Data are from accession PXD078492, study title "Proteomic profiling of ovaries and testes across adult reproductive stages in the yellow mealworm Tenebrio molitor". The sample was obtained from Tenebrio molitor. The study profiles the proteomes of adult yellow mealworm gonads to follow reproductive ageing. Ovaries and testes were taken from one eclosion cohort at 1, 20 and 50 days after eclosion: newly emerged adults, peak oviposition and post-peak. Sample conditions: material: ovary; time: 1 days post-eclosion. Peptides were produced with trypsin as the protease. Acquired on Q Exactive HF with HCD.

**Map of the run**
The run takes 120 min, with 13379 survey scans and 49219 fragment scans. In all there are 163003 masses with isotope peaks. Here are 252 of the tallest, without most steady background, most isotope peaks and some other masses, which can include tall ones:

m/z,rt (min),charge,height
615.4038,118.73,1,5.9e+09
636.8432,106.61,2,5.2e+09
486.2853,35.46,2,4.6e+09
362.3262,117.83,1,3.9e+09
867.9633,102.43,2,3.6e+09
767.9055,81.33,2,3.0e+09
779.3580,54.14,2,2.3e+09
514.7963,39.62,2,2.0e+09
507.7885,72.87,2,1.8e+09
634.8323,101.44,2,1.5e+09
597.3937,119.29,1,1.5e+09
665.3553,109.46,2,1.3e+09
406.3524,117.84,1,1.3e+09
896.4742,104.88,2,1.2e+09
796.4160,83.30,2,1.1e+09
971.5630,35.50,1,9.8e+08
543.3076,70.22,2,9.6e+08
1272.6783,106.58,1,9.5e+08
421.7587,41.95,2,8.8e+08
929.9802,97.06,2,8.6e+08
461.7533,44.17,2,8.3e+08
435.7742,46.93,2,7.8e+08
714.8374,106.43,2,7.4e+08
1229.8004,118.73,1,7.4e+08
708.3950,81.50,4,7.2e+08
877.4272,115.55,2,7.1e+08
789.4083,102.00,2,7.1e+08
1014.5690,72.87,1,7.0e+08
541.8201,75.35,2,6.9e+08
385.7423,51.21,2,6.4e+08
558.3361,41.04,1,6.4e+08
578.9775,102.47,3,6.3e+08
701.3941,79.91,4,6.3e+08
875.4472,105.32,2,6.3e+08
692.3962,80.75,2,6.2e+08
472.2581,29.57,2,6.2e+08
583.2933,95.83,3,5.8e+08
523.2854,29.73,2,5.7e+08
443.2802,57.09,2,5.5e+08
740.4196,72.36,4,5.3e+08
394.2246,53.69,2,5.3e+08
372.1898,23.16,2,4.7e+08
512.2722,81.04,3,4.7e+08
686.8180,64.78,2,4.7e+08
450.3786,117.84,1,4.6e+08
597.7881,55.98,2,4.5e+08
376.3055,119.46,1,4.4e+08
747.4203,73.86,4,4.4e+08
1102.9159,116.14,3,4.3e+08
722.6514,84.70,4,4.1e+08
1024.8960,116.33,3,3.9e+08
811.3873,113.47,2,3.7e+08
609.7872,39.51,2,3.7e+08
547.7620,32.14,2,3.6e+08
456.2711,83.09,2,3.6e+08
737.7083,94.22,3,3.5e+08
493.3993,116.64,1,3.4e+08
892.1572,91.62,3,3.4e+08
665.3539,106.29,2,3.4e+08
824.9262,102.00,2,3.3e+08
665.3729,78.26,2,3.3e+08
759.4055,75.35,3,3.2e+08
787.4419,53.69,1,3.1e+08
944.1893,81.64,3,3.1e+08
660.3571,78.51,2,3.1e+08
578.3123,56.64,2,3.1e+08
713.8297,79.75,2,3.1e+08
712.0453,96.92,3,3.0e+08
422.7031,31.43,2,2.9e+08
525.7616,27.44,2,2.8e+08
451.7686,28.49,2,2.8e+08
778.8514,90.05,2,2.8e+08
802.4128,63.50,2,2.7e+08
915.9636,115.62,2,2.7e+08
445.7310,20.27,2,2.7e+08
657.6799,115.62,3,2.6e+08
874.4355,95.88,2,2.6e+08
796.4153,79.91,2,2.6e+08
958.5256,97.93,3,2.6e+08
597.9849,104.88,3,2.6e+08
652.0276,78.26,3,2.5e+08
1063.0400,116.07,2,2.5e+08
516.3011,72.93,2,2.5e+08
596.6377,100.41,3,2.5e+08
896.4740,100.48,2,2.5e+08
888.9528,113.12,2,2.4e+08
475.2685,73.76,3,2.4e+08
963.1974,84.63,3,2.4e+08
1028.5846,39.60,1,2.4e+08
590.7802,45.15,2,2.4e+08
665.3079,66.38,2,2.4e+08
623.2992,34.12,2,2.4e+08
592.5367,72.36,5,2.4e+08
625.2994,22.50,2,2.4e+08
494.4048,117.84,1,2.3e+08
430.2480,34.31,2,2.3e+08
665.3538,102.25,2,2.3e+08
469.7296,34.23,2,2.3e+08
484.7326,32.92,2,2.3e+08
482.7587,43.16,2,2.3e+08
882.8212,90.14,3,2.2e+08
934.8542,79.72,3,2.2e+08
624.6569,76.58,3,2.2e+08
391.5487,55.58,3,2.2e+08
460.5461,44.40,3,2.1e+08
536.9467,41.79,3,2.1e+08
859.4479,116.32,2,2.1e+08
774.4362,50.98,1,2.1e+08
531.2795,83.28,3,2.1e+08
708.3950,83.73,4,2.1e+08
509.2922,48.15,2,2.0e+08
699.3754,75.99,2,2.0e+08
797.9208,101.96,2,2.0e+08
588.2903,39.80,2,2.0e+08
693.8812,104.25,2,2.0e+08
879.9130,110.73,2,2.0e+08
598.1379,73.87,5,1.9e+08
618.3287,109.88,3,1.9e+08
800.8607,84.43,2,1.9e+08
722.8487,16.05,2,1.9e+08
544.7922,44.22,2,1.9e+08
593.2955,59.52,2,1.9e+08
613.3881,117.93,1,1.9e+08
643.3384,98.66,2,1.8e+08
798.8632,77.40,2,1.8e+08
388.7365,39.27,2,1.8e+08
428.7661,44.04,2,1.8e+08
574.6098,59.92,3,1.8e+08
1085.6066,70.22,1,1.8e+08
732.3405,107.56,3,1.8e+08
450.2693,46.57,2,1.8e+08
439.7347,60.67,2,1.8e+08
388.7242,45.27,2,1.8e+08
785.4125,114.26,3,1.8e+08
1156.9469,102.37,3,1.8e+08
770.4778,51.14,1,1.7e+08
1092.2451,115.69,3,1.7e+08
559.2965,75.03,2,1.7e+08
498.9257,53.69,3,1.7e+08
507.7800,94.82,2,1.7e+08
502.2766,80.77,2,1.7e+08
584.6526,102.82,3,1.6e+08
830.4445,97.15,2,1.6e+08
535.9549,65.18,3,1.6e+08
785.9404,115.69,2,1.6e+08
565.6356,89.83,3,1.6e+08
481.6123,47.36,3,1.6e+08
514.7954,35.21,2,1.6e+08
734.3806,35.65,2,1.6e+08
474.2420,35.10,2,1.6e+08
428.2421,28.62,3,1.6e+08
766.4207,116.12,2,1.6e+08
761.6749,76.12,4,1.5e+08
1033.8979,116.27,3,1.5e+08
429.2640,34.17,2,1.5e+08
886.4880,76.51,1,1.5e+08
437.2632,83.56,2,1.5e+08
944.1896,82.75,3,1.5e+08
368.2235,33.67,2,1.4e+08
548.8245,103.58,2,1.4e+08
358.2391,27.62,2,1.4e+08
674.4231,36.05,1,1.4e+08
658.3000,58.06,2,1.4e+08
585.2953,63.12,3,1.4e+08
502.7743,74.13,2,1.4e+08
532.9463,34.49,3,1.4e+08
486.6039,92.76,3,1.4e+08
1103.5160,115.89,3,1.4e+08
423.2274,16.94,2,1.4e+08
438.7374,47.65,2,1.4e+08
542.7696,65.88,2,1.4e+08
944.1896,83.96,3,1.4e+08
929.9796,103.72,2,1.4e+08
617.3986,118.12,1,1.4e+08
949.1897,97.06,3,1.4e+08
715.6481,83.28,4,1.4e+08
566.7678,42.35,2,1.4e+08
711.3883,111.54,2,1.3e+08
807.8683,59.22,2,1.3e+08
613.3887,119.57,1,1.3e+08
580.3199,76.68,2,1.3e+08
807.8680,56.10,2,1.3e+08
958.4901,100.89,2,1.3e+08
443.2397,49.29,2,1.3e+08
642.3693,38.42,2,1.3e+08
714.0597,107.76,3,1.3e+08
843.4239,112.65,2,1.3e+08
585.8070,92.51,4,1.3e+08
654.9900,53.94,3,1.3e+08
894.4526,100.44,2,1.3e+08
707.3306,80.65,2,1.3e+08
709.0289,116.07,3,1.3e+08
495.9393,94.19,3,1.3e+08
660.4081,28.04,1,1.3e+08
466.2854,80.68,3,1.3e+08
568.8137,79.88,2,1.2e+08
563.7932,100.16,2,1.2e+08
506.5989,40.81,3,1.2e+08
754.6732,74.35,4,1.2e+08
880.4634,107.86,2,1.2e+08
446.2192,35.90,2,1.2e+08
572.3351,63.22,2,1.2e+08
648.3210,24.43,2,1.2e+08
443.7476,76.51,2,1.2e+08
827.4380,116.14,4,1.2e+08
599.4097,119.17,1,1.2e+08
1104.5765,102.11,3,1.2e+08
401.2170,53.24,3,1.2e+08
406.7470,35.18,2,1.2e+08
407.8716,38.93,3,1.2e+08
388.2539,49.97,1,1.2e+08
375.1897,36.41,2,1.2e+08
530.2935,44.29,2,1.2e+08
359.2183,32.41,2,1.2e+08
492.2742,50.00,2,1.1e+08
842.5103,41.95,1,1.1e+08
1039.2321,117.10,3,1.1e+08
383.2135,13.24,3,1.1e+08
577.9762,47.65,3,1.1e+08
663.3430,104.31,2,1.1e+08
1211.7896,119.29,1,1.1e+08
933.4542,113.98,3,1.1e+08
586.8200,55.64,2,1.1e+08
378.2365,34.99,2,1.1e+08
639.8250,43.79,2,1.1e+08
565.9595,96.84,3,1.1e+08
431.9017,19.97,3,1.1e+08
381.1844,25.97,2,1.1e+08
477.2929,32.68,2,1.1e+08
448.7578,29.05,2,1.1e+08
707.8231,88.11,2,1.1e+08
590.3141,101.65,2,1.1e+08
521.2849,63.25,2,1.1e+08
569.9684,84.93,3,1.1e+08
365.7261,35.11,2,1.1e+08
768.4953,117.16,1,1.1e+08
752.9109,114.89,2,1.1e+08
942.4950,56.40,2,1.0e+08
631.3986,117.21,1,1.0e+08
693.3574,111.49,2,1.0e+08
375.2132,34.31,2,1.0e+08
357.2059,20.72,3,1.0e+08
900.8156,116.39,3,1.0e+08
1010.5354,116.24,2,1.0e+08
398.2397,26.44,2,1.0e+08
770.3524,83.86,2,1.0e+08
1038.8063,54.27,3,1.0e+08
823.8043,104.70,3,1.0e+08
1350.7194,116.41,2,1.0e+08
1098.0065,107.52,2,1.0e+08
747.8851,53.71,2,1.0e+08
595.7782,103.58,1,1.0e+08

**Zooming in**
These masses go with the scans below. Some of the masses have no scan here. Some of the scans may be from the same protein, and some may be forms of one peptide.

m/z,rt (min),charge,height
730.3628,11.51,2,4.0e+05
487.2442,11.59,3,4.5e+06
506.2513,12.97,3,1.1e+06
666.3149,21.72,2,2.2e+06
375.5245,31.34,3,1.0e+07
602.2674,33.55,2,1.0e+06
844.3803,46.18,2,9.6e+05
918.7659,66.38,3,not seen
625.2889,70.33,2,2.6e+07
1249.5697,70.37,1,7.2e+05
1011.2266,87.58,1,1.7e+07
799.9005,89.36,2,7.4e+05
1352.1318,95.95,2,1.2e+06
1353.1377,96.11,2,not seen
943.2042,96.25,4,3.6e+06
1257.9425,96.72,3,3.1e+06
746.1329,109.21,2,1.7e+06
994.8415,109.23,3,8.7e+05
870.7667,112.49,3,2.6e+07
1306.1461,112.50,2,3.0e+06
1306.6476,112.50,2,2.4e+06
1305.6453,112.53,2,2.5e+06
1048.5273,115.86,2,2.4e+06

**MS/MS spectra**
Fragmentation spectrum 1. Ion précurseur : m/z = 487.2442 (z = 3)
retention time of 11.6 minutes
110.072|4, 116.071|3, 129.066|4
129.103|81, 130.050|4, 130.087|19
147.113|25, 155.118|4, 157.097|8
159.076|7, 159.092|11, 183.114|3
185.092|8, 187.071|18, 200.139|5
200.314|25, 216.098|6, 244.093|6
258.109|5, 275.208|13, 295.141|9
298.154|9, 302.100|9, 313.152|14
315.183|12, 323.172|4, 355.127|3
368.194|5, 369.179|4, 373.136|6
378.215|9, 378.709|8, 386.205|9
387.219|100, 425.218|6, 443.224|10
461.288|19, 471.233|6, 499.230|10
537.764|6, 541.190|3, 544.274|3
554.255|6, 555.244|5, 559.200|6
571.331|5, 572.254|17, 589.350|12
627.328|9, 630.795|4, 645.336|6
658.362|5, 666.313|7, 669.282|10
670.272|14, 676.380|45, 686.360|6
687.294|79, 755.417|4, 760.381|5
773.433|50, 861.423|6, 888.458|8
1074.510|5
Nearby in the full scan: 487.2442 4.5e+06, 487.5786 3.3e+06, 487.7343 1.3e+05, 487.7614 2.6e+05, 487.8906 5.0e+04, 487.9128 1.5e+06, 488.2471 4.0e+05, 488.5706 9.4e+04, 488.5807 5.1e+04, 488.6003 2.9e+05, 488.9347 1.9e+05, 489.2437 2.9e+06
Marked peaks:
| m/z | ion |
|---|---|
| 147.11 | y1 +K |
| 275.21 | y2 +K |
| 461.29 | y3 +W |
| 589.35 | y4 +Q |
| 676.38 | y5 +S |
| 773.43 | y6 +P |
| 387.22 | y6++ |
| 888.46 | y7 +D |
| 1074.51 | y9 +GE |
| 537.76 | y9++ |
| 630.80 | y11++ +GE |
| 666.31 | y12++ +A |
| 200.14 | b2 +KA |
| 386.21 | b4 +GE |
| 443.22 | b5 +G |
| 687.29 | b7 +ED |
| 129.10 | y1-H2O |
| 130.09 | y1-NH3 |
| 571.33 | y4-H2O |
| 658.36 | y5-H2O |
| 755.42 | y6-H2O |
| 378.22 | y6-H2O++ |
| 378.71 | y6-NH3++ |
| 183.11 | b2-NH3 |
| 368.19 | b4-H2O |
| 369.18 | b4-NH3 |
| 185.09 | b4-NH3++ |
| 425.22 | b5-H2O |
| 554.26 | b6-H2O |
| 555.24 | b6-NH3 |
| 669.28 | b7-H2O |
| 670.27 | b7-NH3 |
| 129.07 | internal AG |
| 159.08 | internal GE-CO |
| 187.07 | internal GE |
| 216.10 | internal SQ |
| 244.09 | internal GEG |
| 258.11 | internal AGE |
| 295.14 | internal PSQ-H2O |
| 302.10 | internal GED |
| 313.15 | internal PSQ |
| 315.18 | internal WK |
| 373.14 | internal GEGE |
| 499.23 | internal PSQW |
| 627.33 | internal PSQWK |
| 159.09 | imm W |
Best hit: KAGEGEDPSQWKK (very strong)
From: Hyaluronan/mRNA-binding protein domain-containing protein (GEV33_000402, A0A8J6LKI1)

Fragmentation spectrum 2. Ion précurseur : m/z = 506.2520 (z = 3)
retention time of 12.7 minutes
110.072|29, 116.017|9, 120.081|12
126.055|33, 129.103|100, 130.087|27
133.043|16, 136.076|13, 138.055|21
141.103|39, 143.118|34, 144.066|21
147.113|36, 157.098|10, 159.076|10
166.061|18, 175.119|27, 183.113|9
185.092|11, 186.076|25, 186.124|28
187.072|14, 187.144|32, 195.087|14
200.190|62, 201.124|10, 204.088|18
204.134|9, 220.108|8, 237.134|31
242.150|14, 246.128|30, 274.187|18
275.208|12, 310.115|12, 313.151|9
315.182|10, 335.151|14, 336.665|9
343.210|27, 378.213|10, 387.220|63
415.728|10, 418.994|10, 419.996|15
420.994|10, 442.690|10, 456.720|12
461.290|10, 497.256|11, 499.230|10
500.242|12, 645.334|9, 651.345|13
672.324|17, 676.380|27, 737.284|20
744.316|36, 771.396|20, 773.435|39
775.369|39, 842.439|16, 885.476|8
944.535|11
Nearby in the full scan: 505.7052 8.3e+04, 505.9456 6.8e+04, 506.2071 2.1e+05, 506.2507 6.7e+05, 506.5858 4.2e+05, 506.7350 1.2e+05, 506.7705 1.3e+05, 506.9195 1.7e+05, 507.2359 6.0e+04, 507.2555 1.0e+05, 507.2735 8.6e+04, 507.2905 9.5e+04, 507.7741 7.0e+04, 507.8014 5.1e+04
Marked peaks:
| m/z | ion |
|---|---|
| 147.11 | y1 +K |
| 275.21 | y2 +K |
| 461.29 | y3 +W |
| 676.38 | y5 +SQ |
| 773.44 | y6 +P |
| 387.22 | y6++ |
| 186.12 | b1 +[+57.0215]-K |
| 500.24 | b5 |
| 744.32 | b7 +ED |
| 129.10 | y1-H2O |
| 130.09 | y1-NH3 |
| 378.21 | y6-H2O++ |
| 313.15 | internal PSQ |
| 499.23 | internal PSQW |
Best hit: [+57.0215]-KAGEGEDPSQWKK (weak); alternatively KAGE[+57.0215]GEDPSQWKK (very weak); alternatively K[+57.0215]AGEGEDPSQWKK (very weak); alternatively KAGEGED[+57.0215]PSQWKK (very weak)
The site of the modification is ambiguous.
From: Hyaluronan/mRNA-binding protein domain-containing protein (GEV33_000402, A0A8J6LKI1), if the peptide is right

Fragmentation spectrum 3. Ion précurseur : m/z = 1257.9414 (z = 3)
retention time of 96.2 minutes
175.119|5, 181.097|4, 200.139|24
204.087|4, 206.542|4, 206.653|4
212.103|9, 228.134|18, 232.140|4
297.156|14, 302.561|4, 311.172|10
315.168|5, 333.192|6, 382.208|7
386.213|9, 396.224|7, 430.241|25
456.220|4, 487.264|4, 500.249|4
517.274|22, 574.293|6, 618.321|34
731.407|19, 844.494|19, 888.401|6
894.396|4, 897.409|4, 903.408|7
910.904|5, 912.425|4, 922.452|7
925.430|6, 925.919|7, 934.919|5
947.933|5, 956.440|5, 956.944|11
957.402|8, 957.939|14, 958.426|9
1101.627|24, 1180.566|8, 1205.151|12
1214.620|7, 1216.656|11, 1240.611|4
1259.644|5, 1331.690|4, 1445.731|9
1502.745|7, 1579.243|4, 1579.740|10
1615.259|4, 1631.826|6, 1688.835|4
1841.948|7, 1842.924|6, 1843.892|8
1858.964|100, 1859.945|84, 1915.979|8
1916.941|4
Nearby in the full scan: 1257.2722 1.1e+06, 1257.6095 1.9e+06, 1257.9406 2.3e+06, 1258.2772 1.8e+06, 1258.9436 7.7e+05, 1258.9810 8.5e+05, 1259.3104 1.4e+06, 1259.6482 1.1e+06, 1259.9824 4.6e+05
Marked peaks:
| m/z | ion |
|---|---|
| 333.19 | y2 +WK |
| 1843.89 | y15 |
| 922.45 | y15++ |
| 1579.24 | y27++ |
| 1579.74 | y27++ isotope |
Best hit: TEPNVAPETKEEAEIEGTPTEEEPKELTLDEWK isolated at M+3 (weak)
From: Hyaluronan/mRNA-binding protein domain-containing protein (GEV33_000402, A0A8J6LKI1), if the peptide is right

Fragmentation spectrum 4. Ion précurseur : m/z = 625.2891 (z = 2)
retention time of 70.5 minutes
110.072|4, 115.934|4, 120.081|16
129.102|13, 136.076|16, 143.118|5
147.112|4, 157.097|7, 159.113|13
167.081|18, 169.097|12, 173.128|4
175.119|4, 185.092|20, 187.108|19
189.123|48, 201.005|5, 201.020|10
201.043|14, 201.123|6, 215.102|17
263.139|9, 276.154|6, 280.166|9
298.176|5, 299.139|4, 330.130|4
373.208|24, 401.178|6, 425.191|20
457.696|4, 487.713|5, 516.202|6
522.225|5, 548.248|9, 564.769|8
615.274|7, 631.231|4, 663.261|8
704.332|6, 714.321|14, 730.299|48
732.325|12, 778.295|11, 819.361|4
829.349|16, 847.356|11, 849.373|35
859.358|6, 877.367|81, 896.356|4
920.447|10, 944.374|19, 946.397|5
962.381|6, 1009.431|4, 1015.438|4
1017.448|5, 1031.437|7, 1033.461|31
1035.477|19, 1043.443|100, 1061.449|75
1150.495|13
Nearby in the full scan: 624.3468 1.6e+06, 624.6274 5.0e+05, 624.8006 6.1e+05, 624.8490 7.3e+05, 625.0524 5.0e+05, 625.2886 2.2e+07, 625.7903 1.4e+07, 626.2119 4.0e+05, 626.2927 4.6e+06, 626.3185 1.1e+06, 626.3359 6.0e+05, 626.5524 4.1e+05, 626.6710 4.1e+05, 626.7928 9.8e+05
Marked peaks:
| m/z | ion |
|---|---|
| 189.12 | y2 +LG |
| 276.15 | y3 +S |
| 373.21 | y4 +P |
| 920.45 | y8 |
| 1035.48 | y9 +D |
| 1150.50 | y10 +D |
| 215.10 | b2 +VD |
| 330.13 | b3 +D |
| 615.27 | b5 +ER |
| 730.30 | b6 +D |
| 877.37 | b7 +F |
| 487.71 | b8++ +P |
| 1061.45 | b9 +S |
| 299.14 | b5-H2O++ |
| 859.36 | b7-H2O |
| 1043.44 | b9-H2O |
| 522.23 | b9-H2O++ |
| 187.11 | a2 |
| 849.37 | a7 |
| 1033.46 | a9 |
| 157.10 | internal PS-CO |
| 167.08 | internal PS-H2O |
| 173.13 | internal SL-CO |
| 185.09 | internal PS |
| 201.12 | internal SL |
| 280.17 | internal PSL-H2O |
| 298.18 | internal PSL |
| 401.18 | internal DER |
| 516.20 | internal DDER |
| 548.25 | internal ERDF |
| 120.08 | imm F |
Best hit: VDDERDFPSLG (very strong)
From: Hyaluronan/mRNA-binding protein domain-containing protein (GEV33_000402, A0A8J6LKI1)

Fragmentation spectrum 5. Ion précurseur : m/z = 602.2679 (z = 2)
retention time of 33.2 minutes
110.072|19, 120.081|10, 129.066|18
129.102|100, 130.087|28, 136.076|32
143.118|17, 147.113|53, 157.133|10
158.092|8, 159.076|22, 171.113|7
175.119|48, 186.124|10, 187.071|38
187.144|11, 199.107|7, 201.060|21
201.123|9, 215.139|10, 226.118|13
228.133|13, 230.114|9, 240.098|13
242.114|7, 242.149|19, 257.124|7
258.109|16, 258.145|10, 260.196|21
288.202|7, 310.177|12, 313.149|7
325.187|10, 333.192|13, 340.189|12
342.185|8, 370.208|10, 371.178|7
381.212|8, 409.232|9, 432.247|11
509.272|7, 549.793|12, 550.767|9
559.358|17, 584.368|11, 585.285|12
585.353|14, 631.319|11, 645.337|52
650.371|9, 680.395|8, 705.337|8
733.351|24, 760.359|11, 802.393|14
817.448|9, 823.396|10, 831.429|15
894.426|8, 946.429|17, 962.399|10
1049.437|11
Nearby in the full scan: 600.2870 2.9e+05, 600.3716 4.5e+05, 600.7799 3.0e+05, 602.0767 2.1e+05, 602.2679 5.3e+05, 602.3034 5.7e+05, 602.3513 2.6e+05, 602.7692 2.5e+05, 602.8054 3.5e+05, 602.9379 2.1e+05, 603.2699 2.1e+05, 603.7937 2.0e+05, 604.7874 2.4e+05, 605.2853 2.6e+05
Marked peaks:
| m/z | ion |
|---|---|
| 147.11 | y1 +K |
| 333.19 | y2 +W |
| 645.34 | y5 +PSQ |
| 760.36 | y6 +D |
| 946.43 | y8 +GE |
| 129.07 | b2 +AG |
| 258.11 | b3 +E |
| 129.10 | y1-H2O |
| 130.09 | y1-NH3 |
| 240.10 | b3-H2O |
| 230.11 | a3 |
| 313.15 | internal PSQ |
Best hit: AGEGEDPSQWK (very strong)
From: Hyaluronan/mRNA-binding protein domain-containing protein (GEV33_000402, A0A8J6LKI1)
Another precursor seems to contribute: DAAEHSLVAYK (2+, m/z 602.30): b2 187.07, y2 310.18, y3 381.21, y6 680.40, b8 823.40, b9 894.43

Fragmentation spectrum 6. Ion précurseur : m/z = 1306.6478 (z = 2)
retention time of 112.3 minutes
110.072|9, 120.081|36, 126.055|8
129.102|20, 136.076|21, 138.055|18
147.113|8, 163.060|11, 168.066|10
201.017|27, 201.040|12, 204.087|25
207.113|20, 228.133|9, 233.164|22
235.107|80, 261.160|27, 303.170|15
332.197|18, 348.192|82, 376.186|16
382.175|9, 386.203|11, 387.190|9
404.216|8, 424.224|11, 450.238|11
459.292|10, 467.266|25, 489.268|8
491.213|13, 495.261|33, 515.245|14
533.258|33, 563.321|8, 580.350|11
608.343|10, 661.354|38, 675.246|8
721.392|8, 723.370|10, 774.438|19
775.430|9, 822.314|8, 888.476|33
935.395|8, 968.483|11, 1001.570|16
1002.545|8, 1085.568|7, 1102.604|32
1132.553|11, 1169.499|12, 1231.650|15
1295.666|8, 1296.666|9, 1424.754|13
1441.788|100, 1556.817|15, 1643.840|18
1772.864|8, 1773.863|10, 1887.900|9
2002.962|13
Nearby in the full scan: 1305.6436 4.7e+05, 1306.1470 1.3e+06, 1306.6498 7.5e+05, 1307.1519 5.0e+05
Marked peaks:
| m/z | ion |
|---|---|
| 147.11 | y1 +K |
| 404.22 | y3 +QE |
| 533.26 | y4 +E |
| 661.35 | y5 +K |
| 774.44 | y6 +L |
| 888.48 | y7 +N |
| 1001.57 | y8 +L |
| 1102.60 | y9 +T |
| 1231.65 | y10 +E |
| 1441.79 | y12 +PL |
| 721.39 | y12++ |
| 1556.82 | y13 +D |
| 1643.84 | y14 +S |
| 1772.86 | y15 +E |
| 1887.90 | y16 +D |
| 2002.96 | y17 +D |
| 235.11 | b2 +YA |
| 348.19 | b3 +L |
| 495.26 | b4 +F |
| 608.34 | b5 +L |
| 723.37 | b6 +D |
| 1169.50 | b10 |
| 129.10 | y1-H2O |
| 386.20 | y3-H2O |
| 387.19 | y3-NH3 |
| 515.25 | y4-H2O |
| 1085.57 | y9-NH3 |
| 1424.75 | y12-NH3 |
| 207.11 | a2 |
| 467.27 | a4 |
| 580.35 | a5 |
| 228.13 | internal LN |
| 233.16 | internal LF-CO |
| 261.16 | internal LF |
| 332.20 | internal ALF |
| 376.19 | internal FLD |
| 489.27 | internal LFLD |
| 491.21 | internal FLDD |
| 120.08 | imm F |
| 136.08 | imm Y |
| 1773.86 | y15 isotope |
Best hit: YALFLDDESDPLETLNLKEQEK isolated at M+2 (very strong)
From: Hyaluronan/mRNA-binding protein domain-containing protein (GEV33_000402, A0A8J6LKI1)

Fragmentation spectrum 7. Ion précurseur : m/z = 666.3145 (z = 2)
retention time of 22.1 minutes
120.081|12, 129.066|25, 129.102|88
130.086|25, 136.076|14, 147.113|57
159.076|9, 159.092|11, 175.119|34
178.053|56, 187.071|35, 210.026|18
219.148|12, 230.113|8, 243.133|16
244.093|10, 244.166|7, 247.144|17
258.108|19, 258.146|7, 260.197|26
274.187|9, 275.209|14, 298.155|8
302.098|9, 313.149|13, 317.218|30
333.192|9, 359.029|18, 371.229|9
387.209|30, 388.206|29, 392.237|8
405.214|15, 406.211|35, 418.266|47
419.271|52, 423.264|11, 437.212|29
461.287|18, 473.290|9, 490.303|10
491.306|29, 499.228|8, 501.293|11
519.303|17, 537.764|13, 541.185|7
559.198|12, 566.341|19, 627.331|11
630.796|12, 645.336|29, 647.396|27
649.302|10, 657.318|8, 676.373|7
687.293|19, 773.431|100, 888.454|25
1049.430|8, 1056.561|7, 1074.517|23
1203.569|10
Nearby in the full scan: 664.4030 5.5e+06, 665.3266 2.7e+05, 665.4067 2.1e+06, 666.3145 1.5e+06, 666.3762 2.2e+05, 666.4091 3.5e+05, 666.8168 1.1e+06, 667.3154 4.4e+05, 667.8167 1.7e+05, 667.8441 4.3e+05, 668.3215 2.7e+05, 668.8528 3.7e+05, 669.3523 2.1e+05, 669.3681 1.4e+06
Relative to scan 5, the neutral mass is about 128.09 Da heavier. Recurring here: that scan's b2, b3 and y1. Shifted by that mass: that scan's y2 to 461.29 (y3 here), y5 to 773.43 (y6 here), y6 to 888.45 (y7 here), y8 to 1074.52 (y9 here).
Marked peaks:
| m/z | ion |
|---|---|
| 147.11 | y1 +K |
| 275.21 | y2 +K |
| 461.29 | y3 +W |
| 676.37 | y5 +SQ |
| 773.43 | y6 +P |
| 888.45 | y7 +D |
| 1074.52 | y9 +GE |
| 537.76 | y9++ |
| 1203.57 | y10 +E |
| 630.80 | y11++ +G |
| 129.07 | b2 +AG |
| 258.11 | b3 +E |
| 559.20 | b6 +GED |
| 129.10 | y1-H2O |
| 130.09 | y1-NH3 |
| 541.19 | b6-H2O |
| 230.11 | a3 |
| 657.32 | precursor-H2O++ |
| 244.09 | internal GEG |
| 302.10 | internal GED |
| 313.15 | internal PSQ |
| 499.23 | internal PSQW |
| 159.09 | imm W |
Best hit: AGEGEDPSQWKK (very strong)
From: Hyaluronan/mRNA-binding protein domain-containing protein (GEV33_000402, A0A8J6LKI1)

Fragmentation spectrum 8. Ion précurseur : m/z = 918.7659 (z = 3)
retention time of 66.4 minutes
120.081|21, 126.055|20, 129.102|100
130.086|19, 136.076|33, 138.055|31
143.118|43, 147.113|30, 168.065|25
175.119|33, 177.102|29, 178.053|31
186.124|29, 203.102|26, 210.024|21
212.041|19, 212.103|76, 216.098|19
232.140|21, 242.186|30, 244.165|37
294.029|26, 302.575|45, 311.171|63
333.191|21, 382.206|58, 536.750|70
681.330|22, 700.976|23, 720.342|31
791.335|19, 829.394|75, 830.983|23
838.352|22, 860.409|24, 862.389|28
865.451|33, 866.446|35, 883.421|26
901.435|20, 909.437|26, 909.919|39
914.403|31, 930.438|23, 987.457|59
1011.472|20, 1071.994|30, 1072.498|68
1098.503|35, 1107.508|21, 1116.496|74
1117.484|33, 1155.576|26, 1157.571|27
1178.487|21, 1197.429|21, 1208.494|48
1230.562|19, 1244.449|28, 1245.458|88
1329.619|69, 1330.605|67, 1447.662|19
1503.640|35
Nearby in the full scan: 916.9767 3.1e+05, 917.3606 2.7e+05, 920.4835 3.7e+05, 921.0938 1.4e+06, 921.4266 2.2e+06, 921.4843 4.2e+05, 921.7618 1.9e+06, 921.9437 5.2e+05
Marked peaks:
| m/z | ion |
|---|---|
| 147.11 | y1 +K |
| 244.17 | y2 +P |
| 829.39 | y7 |
| 930.44 | y8 +T |
| 987.46 | y9 +G |
| 1116.50 | y10 +E |
| 1071.99 | y19++ |
| 1107.51 | y20++ +A |
| 129.10 | y1-H2O |
| 130.09 | y1-NH3 |
| 1098.50 | y10-H2O |
| 203.10 | a2 |
| 1072.50 | y19++ isotope |
Best hit: TEPNVAPETKEEAEIEGTPTEEEPK (strong)
From: Hyaluronan/mRNA-binding protein domain-containing protein (GEV33_000402, A0A8J6LKI1)

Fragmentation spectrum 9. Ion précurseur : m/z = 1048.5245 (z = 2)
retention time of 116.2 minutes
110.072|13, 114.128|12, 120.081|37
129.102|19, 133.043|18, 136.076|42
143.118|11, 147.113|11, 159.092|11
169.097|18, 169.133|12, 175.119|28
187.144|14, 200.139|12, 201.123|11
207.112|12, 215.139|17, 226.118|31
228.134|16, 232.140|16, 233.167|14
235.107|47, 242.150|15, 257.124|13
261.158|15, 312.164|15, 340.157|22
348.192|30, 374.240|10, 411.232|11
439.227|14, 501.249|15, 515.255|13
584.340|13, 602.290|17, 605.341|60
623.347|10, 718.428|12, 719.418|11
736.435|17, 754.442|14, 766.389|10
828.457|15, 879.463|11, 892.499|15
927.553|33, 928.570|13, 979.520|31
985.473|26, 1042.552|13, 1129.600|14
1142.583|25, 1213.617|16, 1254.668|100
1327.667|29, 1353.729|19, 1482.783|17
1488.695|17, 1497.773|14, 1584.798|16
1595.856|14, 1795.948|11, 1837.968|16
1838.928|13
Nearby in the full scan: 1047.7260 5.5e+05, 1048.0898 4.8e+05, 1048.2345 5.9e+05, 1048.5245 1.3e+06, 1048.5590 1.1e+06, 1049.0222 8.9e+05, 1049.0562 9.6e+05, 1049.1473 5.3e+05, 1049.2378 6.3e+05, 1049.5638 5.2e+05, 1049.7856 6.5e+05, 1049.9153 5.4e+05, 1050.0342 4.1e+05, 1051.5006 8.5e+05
Marked peaks:
| m/z | ion |
|---|---|
| 147.11 | y1 +K |
| 374.24 | y3 +NL |
| 927.55 | y8 |
| 1129.60 | y10 +SD |
| 1488.70 | y13 +DDE |
| 235.11 | b2 +YA |
| 348.19 | b3 +L |
| 129.10 | y1-H2O |
| 207.11 | a2 |
| 120.08 | imm F |
| 136.08 | imm Y |
Best hit: YALFLDDESDPLETLNLK (strong)
From: Hyaluronan/mRNA-binding protein domain-containing protein (GEV33_000402, A0A8J6LKI1)
Another precursor seems to contribute: AGIC[+57.0215]VLEVPTIDLISPQDR (2+, m/z 1048.56): y1 175.12, b3 242.15, b5 501.25, y4 515.26, y5 602.29, y7 828.46, y11 1254.67, y12 1353.73, y13 1482.78, y14 1595.86

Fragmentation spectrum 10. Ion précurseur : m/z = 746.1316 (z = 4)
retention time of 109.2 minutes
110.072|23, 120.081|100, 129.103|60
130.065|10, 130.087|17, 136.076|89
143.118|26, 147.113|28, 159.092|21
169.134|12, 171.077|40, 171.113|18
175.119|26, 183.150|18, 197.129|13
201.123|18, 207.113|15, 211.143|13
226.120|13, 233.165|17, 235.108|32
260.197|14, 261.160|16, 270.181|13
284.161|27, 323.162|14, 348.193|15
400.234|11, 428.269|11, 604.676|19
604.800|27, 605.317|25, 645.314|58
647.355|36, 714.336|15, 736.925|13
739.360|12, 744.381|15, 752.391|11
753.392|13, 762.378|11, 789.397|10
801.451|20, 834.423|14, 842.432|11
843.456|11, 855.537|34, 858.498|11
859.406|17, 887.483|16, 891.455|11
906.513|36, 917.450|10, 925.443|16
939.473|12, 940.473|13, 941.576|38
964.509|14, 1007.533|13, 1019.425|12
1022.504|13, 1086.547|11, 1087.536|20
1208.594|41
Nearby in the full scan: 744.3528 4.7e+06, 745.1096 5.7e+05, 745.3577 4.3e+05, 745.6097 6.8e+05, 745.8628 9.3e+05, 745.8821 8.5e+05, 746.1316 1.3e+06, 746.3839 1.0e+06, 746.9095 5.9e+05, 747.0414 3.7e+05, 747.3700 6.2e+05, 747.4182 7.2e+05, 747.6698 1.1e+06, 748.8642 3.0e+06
Marked peaks:
| m/z | ion |
|---|---|
| 147.11 | y1 +K |
| 260.20 | y2 +L |
| 736.93 | y12++ |
| 801.45 | y13++ +E |
| 906.51 | y15++ +PL |
| 604.68 | y15+++ |
| 1007.53 | y17++ +SD |
| 753.39 | y19+++ +DE |
| 235.11 | b2 +YA |
| 348.19 | b3 +L |
| 129.10 | y1-H2O |
| 130.09 | y1-NH3 |
| 207.11 | a2 |
| 120.08 | imm F |
| 136.08 | imm Y |
Best hit: YALFLDDESDPLETLNLKEQEKELK isolated at M+1 (strong)
From: Hyaluronan/mRNA-binding protein domain-containing protein (GEV33_000402, A0A8J6LKI1)

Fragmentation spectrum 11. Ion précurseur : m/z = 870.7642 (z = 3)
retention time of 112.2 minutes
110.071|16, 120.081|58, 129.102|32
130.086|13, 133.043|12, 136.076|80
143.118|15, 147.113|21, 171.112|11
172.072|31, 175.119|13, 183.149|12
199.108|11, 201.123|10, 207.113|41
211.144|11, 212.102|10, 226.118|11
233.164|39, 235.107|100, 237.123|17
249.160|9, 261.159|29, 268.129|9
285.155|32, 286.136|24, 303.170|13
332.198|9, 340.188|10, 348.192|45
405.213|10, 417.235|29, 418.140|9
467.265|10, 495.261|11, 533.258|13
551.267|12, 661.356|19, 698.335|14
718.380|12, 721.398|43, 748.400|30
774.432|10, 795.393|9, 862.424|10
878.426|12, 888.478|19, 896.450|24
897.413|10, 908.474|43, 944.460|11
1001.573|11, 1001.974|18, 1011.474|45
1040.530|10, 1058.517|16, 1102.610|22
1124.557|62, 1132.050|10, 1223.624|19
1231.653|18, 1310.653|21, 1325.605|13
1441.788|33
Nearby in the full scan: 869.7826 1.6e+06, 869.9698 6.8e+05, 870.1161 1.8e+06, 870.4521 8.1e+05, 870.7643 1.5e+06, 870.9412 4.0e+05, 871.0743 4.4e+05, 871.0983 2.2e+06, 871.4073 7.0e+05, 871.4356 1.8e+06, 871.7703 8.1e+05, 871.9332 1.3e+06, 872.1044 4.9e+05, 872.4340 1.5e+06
Against scan 9, this peptide measures about 514.24 Da heavier. Shared peaks include scan 9's b2, b3 and y1. Moved by the same mass: scan 9's y3 to 888.48 (y7 here), y8 to 1441.79 (y12 here).
Marked peaks:
| m/z | ion |
|---|---|
| 147.11 | y1 +K |
| 533.26 | y4 +EQE |
| 661.36 | y5 +K |
| 774.43 | y6 +L |
| 888.48 | y7 +N |
| 1102.61 | y9 +TL |
| 1231.65 | y10 +E |
| 1441.79 | y12 +PL |
| 721.40 | y12++ |
| 944.46 | y16++ |
| 1001.97 | y17++ +D |
| 1058.52 | y18++ +L |
| 1132.05 | y19++ +F |
| 235.11 | b2 +YA |
| 348.19 | b3 +L |
| 495.26 | b4 +F |
| 129.10 | y1-H2O |
| 130.09 | y1-NH3 |
| 207.11 | a2 |
| 467.27 | a4 |
| 183.15 | internal PL-CO |
| 211.14 | internal PL |
| 233.16 | internal LF-CO |
| 261.16 | internal LF |
| 332.20 | internal ALF |
| 340.19 | internal PLE |
| 120.08 | imm F |
| 136.08 | imm Y |
Best hit: YALFLDDESDPLETLNLKEQEK (very strong)
From: Hyaluronan/mRNA-binding protein domain-containing protein (GEV33_000402, A0A8J6LKI1)

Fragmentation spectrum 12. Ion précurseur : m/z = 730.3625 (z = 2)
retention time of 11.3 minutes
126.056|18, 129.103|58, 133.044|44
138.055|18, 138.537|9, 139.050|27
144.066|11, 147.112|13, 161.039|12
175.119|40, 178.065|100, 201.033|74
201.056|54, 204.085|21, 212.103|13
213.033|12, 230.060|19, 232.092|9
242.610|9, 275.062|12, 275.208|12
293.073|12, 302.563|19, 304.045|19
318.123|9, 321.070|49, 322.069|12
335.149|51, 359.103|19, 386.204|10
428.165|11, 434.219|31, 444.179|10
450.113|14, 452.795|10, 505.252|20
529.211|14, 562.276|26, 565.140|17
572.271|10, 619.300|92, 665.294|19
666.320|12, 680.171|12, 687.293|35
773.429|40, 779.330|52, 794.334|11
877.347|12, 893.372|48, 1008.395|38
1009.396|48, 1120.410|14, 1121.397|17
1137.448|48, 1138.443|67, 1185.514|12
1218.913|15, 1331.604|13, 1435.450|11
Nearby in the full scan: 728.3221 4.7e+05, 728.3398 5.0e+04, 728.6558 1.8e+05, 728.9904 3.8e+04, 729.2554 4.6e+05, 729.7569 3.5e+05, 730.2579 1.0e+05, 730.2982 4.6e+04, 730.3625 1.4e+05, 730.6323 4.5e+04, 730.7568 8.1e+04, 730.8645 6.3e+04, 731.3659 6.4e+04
The same neutral mass as scan 1, at another charge and at about the same time. Recurring here: scan 1's b4, b7, y1, y2, y6 and y12++.
Marked peaks:
| m/z | ion |
|---|---|
| 147.11 | y1 +K |
| 275.21 | y2 +K |
| 773.43 | y6 |
| 666.32 | y12++ |
| 386.20 | b4 |
| 572.27 | b6 +GE |
| 687.29 | b7 +D |
| 1185.51 | b11 |
| 129.10 | y1-H2O |
| 335.15 | b7-H2O++ |
Best hit: KAGEGEDPSQWKK (strong)
From: Hyaluronan/mRNA-binding protein domain-containing protein (GEV33_000402, A0A8J6LKI1)

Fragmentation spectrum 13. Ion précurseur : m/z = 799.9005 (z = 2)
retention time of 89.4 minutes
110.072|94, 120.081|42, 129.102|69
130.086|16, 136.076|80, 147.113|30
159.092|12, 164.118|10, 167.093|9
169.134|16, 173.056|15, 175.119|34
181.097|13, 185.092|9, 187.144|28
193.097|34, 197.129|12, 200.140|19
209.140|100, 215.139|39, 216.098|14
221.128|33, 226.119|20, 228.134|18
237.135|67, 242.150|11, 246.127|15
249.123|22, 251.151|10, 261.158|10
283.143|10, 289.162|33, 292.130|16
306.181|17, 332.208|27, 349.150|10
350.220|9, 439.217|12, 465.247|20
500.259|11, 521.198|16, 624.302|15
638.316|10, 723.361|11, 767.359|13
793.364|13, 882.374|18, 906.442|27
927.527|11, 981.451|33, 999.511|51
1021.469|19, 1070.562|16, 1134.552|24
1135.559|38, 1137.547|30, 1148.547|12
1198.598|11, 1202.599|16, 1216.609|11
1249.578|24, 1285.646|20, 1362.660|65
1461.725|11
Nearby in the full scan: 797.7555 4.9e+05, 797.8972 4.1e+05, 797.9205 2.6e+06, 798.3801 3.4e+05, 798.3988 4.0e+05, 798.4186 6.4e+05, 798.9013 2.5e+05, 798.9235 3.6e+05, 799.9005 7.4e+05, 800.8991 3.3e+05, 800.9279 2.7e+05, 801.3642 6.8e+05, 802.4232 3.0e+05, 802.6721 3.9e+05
Marked peaks:
| m/z | ion |
|---|---|
| 175.12 | y1 +R |
| 289.16 | y2 +N |
| 793.36 | y6 |
| 906.44 | y7 +I |
| 1021.47 | y8 +D |
| 1134.55 | y9 +I |
| 1249.58 | y10 +D |
| 1362.66 | y11 +L |
| 1461.73 | y12 +V |
| 237.14 | b2 +HV |
| 350.22 | b3 +L |
| 465.25 | b4 +D |
| 332.21 | b3-H2O |
| 209.14 | a2 |
| 110.07 | imm H |
| 120.08 | imm F |
Best hit: HVLDIDIQFNDNR (very strong)
From: Hyaluronan/mRNA-binding protein domain-containing protein (GEV33_000402, A0A8J6LKI1)

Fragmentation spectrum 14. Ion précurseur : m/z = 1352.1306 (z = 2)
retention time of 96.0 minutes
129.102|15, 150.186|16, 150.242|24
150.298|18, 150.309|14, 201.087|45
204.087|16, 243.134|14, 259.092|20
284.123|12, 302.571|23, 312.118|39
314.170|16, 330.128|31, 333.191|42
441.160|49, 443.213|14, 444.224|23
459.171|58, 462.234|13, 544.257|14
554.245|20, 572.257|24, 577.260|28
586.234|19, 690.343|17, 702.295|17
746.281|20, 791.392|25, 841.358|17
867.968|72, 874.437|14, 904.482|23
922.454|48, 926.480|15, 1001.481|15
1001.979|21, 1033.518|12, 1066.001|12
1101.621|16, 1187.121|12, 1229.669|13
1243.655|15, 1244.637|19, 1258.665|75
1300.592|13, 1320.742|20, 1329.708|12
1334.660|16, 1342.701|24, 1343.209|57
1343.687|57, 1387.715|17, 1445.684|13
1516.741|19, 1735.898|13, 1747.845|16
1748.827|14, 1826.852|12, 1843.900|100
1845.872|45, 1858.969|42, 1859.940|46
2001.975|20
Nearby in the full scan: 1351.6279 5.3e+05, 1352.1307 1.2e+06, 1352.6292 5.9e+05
Marked peaks:
| m/z | ion |
|---|---|
| 333.19 | y2 +WK |
| 462.23 | y3 +E |
| 577.26 | y4 +D |
| 690.34 | y5 +L |
| 791.39 | y6 +T |
| 904.48 | y7 +L |
| 1033.52 | y8 +E |
| 1258.67 | y10 +PK |
| 1387.72 | y11 +E |
| 1516.74 | y12 +E |
| 1843.90 | y15 +PTE |
| 922.45 | y15++ |
| 2001.98 | y17 +GT |
| 1001.48 | y17++ |
| 1066.00 | y18++ +E |
| 259.09 | b2 +EE |
| 330.13 | b3 +A |
| 459.17 | b4 +E |
| 572.26 | b5 +I |
| 129.10 | y1-H2O |
| 444.22 | y3-H2O |
| 1826.85 | y15-NH3 |
| 312.12 | b3-H2O |
| 441.16 | b4-H2O |
| 554.25 | b5-H2O |
| 841.36 | b8-H2O |
| 544.26 | a5 |
| 201.09 | internal EA |
| 243.13 | internal EI |
| 314.17 | internal AEI |
| 443.21 | internal EAEI |
| 586.23 | internal PTEEE |
| 1001.98 | y17++ isotope |
Best hit: EEAEIEGTPTEEEPKELTLDEWK isolated at M+1 (very strong)
From: Hyaluronan/mRNA-binding protein domain-containing protein (GEV33_000402, A0A8J6LKI1)

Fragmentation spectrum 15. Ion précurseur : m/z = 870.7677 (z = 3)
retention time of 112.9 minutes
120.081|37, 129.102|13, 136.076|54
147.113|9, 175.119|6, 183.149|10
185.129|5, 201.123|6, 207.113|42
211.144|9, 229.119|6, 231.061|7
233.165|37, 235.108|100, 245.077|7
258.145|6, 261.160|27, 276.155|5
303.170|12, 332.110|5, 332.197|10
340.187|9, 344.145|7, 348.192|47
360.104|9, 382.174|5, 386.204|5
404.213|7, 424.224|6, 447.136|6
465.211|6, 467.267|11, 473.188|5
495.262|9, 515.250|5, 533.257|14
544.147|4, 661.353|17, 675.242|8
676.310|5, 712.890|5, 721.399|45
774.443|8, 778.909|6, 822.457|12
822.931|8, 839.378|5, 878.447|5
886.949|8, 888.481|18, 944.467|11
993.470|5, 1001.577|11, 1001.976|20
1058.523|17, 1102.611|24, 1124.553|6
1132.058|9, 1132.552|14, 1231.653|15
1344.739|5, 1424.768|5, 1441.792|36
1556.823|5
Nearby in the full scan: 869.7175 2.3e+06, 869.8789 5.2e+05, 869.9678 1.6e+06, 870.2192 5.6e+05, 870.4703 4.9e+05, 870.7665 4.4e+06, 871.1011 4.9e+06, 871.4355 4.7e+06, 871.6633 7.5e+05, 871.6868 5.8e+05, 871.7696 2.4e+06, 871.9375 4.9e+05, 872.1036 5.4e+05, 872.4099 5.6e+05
The same precursor as scan 11. Recurring here: scan 11's y9, y10, y12, y12++, y16++, y17++, y18++ and y19++.
Marked peaks:
| m/z | ion |
|---|---|
| 147.11 | y1 +K |
| 276.16 | y2 +E |
| 404.21 | y3 +Q |
| 533.26 | y4 +E |
| 661.35 | y5 +K |
| 774.44 | y6 +L |
| 888.48 | y7 +N |
| 1102.61 | y9 +TL |
| 1231.65 | y10 +E |
| 1344.74 | y11 +L |
| 1441.79 | y12 +P |
| 721.40 | y12++ |
| 1556.82 | y13 +D |
| 778.91 | y13++ |
| 886.95 | y15++ +ES |
| 944.47 | y16++ +D |
| 1001.98 | y17++ +D |
| 1058.52 | y18++ +L |
| 1132.06 | y19++ +F |
| 235.11 | b2 +YA |
| 348.19 | b3 +L |
| 495.26 | b4 +F |
| 129.10 | y1-H2O |
| 258.15 | y2-H2O |
| 386.20 | y3-H2O |
| 515.25 | y4-H2O |
| 1424.77 | y12-NH3 |
| 712.89 | y12-NH3++ |
| 878.45 | y15-NH3++ |
| 993.47 | y17-NH3++ |
| 207.11 | a2 |
| 467.27 | a4 |
| 183.15 | internal PL-CO |
| 185.13 | internal AL |
| 201.12 | internal LD-CO |
| 211.14 | internal PL |
| 229.12 | internal LD |
| 231.06 | internal DD |
| 233.17 | internal LF-CO |
| 245.08 | internal DE |
| 261.16 | internal LF |
| 332.11 | internal DES |
| 332.20 | internal ALF |
| 340.19 | internal PLE |
| 344.15 | internal LDD |
| 360.10 | internal DDE |
| 447.14 | internal DDES |
| 473.19 | internal LDDE |
| 120.08 | imm F |
| 136.08 | imm Y |
| 1132.55 | y19++ isotope |
Best hit: YALFLDDESDPLETLNLKEQEK (very strong)
From: Hyaluronan/mRNA-binding protein domain-containing protein (GEV33_000402, A0A8J6LKI1)

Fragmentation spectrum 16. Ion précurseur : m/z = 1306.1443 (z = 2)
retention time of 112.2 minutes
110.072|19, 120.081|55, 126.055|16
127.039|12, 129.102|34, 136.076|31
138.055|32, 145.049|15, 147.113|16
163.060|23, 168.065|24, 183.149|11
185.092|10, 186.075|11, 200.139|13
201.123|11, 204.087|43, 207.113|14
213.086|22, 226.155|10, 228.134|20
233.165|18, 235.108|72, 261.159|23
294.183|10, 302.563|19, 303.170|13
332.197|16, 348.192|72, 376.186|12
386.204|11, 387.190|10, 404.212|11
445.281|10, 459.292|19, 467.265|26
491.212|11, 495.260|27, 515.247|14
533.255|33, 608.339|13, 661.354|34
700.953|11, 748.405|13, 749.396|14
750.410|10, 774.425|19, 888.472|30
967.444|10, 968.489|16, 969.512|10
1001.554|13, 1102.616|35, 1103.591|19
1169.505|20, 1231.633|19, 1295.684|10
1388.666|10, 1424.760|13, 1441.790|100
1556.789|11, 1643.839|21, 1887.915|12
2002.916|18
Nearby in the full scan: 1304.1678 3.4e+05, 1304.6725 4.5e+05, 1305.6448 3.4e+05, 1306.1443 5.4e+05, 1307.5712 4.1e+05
Marked peaks:
| m/z | ion |
|---|---|
| 147.11 | y1 +K |
| 404.21 | y3 +QE |
| 533.26 | y4 +E |
| 661.35 | y5 +K |
| 774.43 | y6 +L |
| 888.47 | y7 +N |
| 1001.55 | y8 +L |
| 1102.62 | y9 +T |
| 1231.63 | y10 +E |
| 1441.79 | y12 +PL |
| 1556.79 | y13 +D |
| 1643.84 | y14 +S |
| 1887.92 | y16 +DE |
| 2002.92 | y17 +D |
| 235.11 | b2 +YA |
| 348.19 | b3 +L |
| 495.26 | b4 +F |
| 608.34 | b5 +L |
| 967.44 | b8 +DDE |
| 1169.51 | b10 +SD |
| 129.10 | y1-H2O |
| 386.20 | y3-H2O |
| 387.19 | y3-NH3 |
| 515.25 | y4-H2O |
| 1424.76 | y12-NH3 |
| 207.11 | a2 |
| 467.27 | a4 |
| 185.09 | internal DP-CO |
| 200.14 | internal LN-CO |
| 213.09 | internal DP |
| 228.13 | internal LN |
| 233.17 | internal LF-CO |
| 261.16 | internal LF |
| 332.20 | internal ALF |
| 376.19 | internal FLD |
| 445.28 | internal ALFL |
| 491.21 | internal FLDD |
| 120.08 | imm F |
| 136.08 | imm Y |
Best hit: YALFLDDESDPLETLNLKEQEK isolated at M+1 (very strong)
From: Hyaluronan/mRNA-binding protein domain-containing protein (GEV33_000402, A0A8J6LKI1)

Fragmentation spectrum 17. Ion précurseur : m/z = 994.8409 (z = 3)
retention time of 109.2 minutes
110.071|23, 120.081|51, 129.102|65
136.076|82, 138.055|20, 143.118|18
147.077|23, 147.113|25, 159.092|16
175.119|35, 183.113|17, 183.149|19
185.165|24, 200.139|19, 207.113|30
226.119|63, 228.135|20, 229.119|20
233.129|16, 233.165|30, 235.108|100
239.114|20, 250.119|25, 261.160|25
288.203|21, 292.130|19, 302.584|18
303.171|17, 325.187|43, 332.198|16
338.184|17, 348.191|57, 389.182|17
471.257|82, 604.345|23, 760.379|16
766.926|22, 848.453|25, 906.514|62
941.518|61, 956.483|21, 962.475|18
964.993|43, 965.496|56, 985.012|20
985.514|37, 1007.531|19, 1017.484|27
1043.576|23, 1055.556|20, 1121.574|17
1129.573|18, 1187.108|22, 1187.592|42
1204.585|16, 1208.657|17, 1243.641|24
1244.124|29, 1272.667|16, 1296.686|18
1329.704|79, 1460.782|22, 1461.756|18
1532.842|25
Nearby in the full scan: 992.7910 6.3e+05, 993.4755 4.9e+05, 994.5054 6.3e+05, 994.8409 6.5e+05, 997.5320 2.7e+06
Marked peaks:
| m/z | ion |
|---|---|
| 147.11 | y1 +K |
| 906.51 | y15++ |
| 1007.53 | y17++ +SD |
| 1129.57 | y19++ +DE |
| 1187.11 | y20++ +D |
| 1243.64 | y21++ +L |
| 235.11 | b2 +YA |
| 348.19 | b3 +L |
| 129.10 | y1-H2O |
| 207.11 | a2 |
| 332.20 | internal ALF |
| 120.08 | imm F |
| 136.08 | imm Y |
Best hit: YALFLDDESDPLETLNLKEQEKELK isolated at M+2 (strong)
From: Hyaluronan/mRNA-binding protein domain-containing protein (GEV33_000402, A0A8J6LKI1)

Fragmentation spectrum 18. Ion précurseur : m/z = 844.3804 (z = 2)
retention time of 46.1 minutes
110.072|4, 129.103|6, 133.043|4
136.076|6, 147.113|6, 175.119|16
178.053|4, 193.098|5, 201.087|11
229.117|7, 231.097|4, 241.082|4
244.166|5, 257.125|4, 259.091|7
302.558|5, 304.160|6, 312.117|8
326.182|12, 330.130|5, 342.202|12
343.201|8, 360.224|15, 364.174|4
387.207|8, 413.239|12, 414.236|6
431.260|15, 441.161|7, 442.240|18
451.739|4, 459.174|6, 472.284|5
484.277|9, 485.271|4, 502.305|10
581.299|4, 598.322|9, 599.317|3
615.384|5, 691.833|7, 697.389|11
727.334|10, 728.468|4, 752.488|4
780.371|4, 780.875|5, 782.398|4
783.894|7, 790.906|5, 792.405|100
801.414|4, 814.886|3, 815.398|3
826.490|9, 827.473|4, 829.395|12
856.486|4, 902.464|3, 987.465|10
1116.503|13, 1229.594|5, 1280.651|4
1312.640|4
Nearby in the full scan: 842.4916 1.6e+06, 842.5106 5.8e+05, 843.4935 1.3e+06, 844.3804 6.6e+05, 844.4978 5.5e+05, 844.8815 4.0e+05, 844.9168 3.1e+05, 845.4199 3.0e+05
Relative to scan 8, this peptide measures about 1066.53 Da lighter. The peaks in common include scan 8's y1, y2, y7, y9 and y10.
Marked peaks:
| m/z | ion |
|---|---|
| 147.11 | y1 +K |
| 244.17 | y2 +P |
| 829.40 | y7 |
| 987.47 | y9 +GT |
| 1116.50 | y10 +E |
| 1229.59 | y11 +I |
| 259.09 | b2 +EE |
| 330.13 | b3 +A |
| 459.17 | b4 +E |
| 129.10 | y1-H2O |
| 241.08 | b2-H2O |
| 312.12 | b3-H2O |
| 441.16 | b4-H2O |
| 231.10 | a2 |
Best hit: EEAEIEGTPTEEEPK (very strong)
From: Hyaluronan/mRNA-binding protein domain-containing protein (GEV33_000402, A0A8J6LKI1)

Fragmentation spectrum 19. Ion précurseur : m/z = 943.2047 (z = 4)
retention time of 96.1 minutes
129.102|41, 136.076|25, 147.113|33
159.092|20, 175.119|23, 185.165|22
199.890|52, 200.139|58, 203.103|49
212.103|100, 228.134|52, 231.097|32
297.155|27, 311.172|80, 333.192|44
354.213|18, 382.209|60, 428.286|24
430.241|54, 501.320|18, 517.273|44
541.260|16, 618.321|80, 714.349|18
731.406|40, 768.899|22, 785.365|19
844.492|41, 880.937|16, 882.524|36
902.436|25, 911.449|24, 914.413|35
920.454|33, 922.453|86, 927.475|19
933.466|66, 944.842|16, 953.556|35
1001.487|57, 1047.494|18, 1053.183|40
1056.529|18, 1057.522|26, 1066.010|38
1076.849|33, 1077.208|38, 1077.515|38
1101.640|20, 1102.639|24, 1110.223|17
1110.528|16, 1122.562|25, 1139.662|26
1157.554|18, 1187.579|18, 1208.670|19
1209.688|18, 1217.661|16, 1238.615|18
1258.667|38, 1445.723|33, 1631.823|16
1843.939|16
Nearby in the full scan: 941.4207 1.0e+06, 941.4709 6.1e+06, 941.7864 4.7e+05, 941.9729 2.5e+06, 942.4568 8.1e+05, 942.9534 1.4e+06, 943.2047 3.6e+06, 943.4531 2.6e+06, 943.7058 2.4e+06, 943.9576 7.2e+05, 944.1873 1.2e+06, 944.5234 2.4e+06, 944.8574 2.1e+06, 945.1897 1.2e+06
Marked peaks:
| m/z | ion |
|---|---|
| 147.11 | y1 +K |
| 333.19 | y2 +W |
| 1258.67 | y10 |
| 922.45 | y15++ |
| 1001.49 | y17++ +GT |
| 1066.01 | y18++ +E |
| 1076.85 | y28+++ |
| 231.10 | b2 +TE |
| 541.26 | b5 +PNV |
| 129.10 | y1-H2O |
| 203.10 | a2 |
| 311.17 | internal PNV |
| 382.21 | internal PNVA |
| 159.09 | imm W |
Best hit: TEPNVAPETKEEAEIEGTPTEEEPKELTLDEWK isolated at M+1 (strong)
From: Hyaluronan/mRNA-binding protein domain-containing protein (GEV33_000402, A0A8J6LKI1)

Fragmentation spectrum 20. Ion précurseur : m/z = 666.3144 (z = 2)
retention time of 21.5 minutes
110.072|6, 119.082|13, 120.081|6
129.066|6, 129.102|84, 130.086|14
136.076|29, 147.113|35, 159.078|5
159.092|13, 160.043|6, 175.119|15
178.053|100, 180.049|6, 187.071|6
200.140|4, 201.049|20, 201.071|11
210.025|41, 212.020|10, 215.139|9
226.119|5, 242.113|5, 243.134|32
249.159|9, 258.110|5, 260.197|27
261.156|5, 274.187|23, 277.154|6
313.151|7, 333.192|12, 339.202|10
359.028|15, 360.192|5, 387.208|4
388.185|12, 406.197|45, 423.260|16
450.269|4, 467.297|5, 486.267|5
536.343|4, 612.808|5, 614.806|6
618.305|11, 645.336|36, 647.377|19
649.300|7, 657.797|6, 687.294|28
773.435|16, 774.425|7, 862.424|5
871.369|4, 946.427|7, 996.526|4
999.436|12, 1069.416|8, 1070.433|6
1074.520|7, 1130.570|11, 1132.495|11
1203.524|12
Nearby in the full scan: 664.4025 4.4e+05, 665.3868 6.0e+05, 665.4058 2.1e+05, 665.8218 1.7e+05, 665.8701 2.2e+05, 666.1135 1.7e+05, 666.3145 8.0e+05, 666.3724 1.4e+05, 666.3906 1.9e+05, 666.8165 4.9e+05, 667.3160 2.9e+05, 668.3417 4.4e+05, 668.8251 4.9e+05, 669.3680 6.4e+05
Against scan 5, the neutral mass is about 128.09 Da heavier. The peaks in common include scan 5's y1, y2, y5 and y8.
Marked peaks:
| m/z | ion |
|---|---|
| 147.11 | y1 +K |
| 333.19 | y2 +W |
| 645.34 | y5 +PSQ |
| 946.43 | y8 +GED |
| 1132.50 | y10 +GE |
| 1203.52 | y11 +A |
| 200.14 | b2 +KA |
| 687.29 | b7 |
| 999.44 | b10 +PSQ |
| 129.10 | y1-H2O |
| 130.09 | y1-NH3 |
| 657.80 | precursor-NH3++ |
| 258.11 | internal AGE |
| 313.15 | internal PSQ |
| 159.09 | imm W |
Best hit: KAGEGEDPSQWK (very strong)
From: Hyaluronan/mRNA-binding protein domain-containing protein (GEV33_000402, A0A8J6LKI1)

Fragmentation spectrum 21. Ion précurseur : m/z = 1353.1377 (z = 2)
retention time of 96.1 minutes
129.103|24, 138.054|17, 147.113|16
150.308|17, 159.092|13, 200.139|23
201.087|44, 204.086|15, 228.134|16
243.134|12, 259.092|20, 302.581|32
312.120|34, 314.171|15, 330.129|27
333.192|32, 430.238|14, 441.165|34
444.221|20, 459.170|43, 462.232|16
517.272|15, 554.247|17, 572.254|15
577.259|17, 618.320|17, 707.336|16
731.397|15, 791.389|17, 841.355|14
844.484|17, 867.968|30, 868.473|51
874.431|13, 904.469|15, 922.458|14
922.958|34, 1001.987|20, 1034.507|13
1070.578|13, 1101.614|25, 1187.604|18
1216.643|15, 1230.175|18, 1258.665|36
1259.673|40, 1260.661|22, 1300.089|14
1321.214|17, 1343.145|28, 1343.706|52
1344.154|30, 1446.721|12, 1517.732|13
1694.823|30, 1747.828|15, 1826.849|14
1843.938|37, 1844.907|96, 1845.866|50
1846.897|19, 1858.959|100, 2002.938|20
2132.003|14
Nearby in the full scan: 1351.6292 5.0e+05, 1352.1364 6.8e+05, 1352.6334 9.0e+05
Marked peaks:
| m/z | ion |
|---|---|
| 147.11 | y1 +K |
| 333.19 | y2 +W |
| 462.23 | y3 +E |
| 577.26 | y4 +D |
| 791.39 | y6 +TL |
| 904.47 | y7 +L |
| 1258.67 | y10 +PKE |
| 922.46 | y15++ |
| 259.09 | b2 +EE |
| 330.13 | b3 +A |
| 459.17 | b4 +E |
| 572.25 | b5 +I |
| 129.10 | y1-H2O |
| 444.22 | y3-H2O |
| 1826.85 | y15-NH3 |
| 312.12 | b3-H2O |
| 441.17 | b4-H2O |
| 554.25 | b5-H2O |
| 841.36 | b8-H2O |
| 314.17 | internal AEI |
| 159.09 | imm W |
| 922.96 | y15++ isotope |
| 1259.67 | y10 isotope |
Best hit: EEAEIEGTPTEEEPKELTLDEWK isolated at M+3 (very strong)
From: Hyaluronan/mRNA-binding protein domain-containing protein (GEV33_000402, A0A8J6LKI1)

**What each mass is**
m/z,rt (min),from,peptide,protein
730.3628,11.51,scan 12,KAGEGEDPSQWKK,Hyaluronan/mRNA-binding protein domain-containing protein (A0A8J6LKI1)
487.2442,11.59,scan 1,KAGEGEDPSQWKK,Hyaluronan/mRNA-binding protein domain-containing protein (A0A8J6LKI1)
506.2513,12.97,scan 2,[+57.0215]-KAGEGEDPSQWKK (only a guess),"Hyaluronan/mRNA-binding protein domain-containing protein (A0A8J6LKI1), if the peptide is right"
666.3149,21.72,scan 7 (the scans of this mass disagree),AGEGEDPSQWKK,Hyaluronan/mRNA-binding protein domain-containing protein (A0A8J6LKI1)
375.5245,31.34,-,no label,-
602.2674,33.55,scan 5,AGEGEDPSQWK,Hyaluronan/mRNA-binding protein domain-containing protein (A0A8J6LKI1)
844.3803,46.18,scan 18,EEAEIEGTPTEEEPK,Hyaluronan/mRNA-binding protein domain-containing protein (A0A8J6LKI1)
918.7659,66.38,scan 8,TEPNVAPETKEEAEIEGTPTEEEPK,Hyaluronan/mRNA-binding protein domain-containing protein (A0A8J6LKI1)
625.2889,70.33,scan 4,VDDERDFPSLG,Hyaluronan/mRNA-binding protein domain-containing protein (A0A8J6LKI1)
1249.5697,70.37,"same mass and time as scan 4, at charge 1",VDDERDFPSLG,Hyaluronan/mRNA-binding protein domain-containing protein (A0A8J6LKI1)
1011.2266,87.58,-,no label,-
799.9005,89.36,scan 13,HVLDIDIQFNDNR,Hyaluronan/mRNA-binding protein domain-containing protein (A0A8J6LKI1)
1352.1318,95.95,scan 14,EEAEIEGTPTEEEPKELTLDEWK isolated at M+1,Hyaluronan/mRNA-binding protein domain-containing protein (A0A8J6LKI1)
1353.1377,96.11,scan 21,EEAEIEGTPTEEEPKELTLDEWK isolated at M+3,Hyaluronan/mRNA-binding protein domain-containing protein (A0A8J6LKI1)
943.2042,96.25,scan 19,TEPNVAPETKEEAEIEGTPTEEEPKELTLDEWK isolated at M+1,Hyaluronan/mRNA-binding protein domain-containing protein (A0A8J6LKI1)
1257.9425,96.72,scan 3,TEPNVAPETKEEAEIEGTPTEEEPKELTLDEWK isolated at M+3 (uncertain),"Hyaluronan/mRNA-binding protein domain-containing protein (A0A8J6LKI1), if the peptide is right"
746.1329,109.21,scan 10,YALFLDDESDPLETLNLKEQEKELK isolated at M+1,Hyaluronan/mRNA-binding protein domain-containing protein (A0A8J6LKI1)
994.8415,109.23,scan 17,YALFLDDESDPLETLNLKEQEKELK isolated at M+2,Hyaluronan/mRNA-binding protein domain-containing protein (A0A8J6LKI1)
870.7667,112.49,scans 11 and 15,YALFLDDESDPLETLNLKEQEK,Hyaluronan/mRNA-binding protein domain-containing protein (A0A8J6LKI1)
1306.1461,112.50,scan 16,YALFLDDESDPLETLNLKEQEK isolated at M+1,Hyaluronan/mRNA-binding protein domain-containing protein (A0A8J6LKI1)
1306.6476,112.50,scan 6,YALFLDDESDPLETLNLKEQEK isolated at M+2,Hyaluronan/mRNA-binding protein domain-containing protein (A0A8J6LKI1)
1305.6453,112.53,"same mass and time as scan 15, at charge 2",YALFLDDESDPLETLNLKEQEK,Hyaluronan/mRNA-binding protein domain-containing protein (A0A8J6LKI1)
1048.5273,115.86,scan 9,YALFLDDESDPLETLNLK,Hyaluronan/mRNA-binding protein domain-containing protein (A0A8J6LKI1)

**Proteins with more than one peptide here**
- Scans 1, 4, 5, 6, 7, 8, 9, 10, 11, 12, 13, 14, 15, 16, 17, 18, 19, 20 and 21: 13 peptides of Hyaluronan/mRNA-binding protein domain-containing protein (GEV33_000402, A0A8J6LKI1). These scans cover residues 13-37, 231-263, 278-290, 322-334 and 391-401 of its 401 residues. Scans 2 and 3 may belong here too.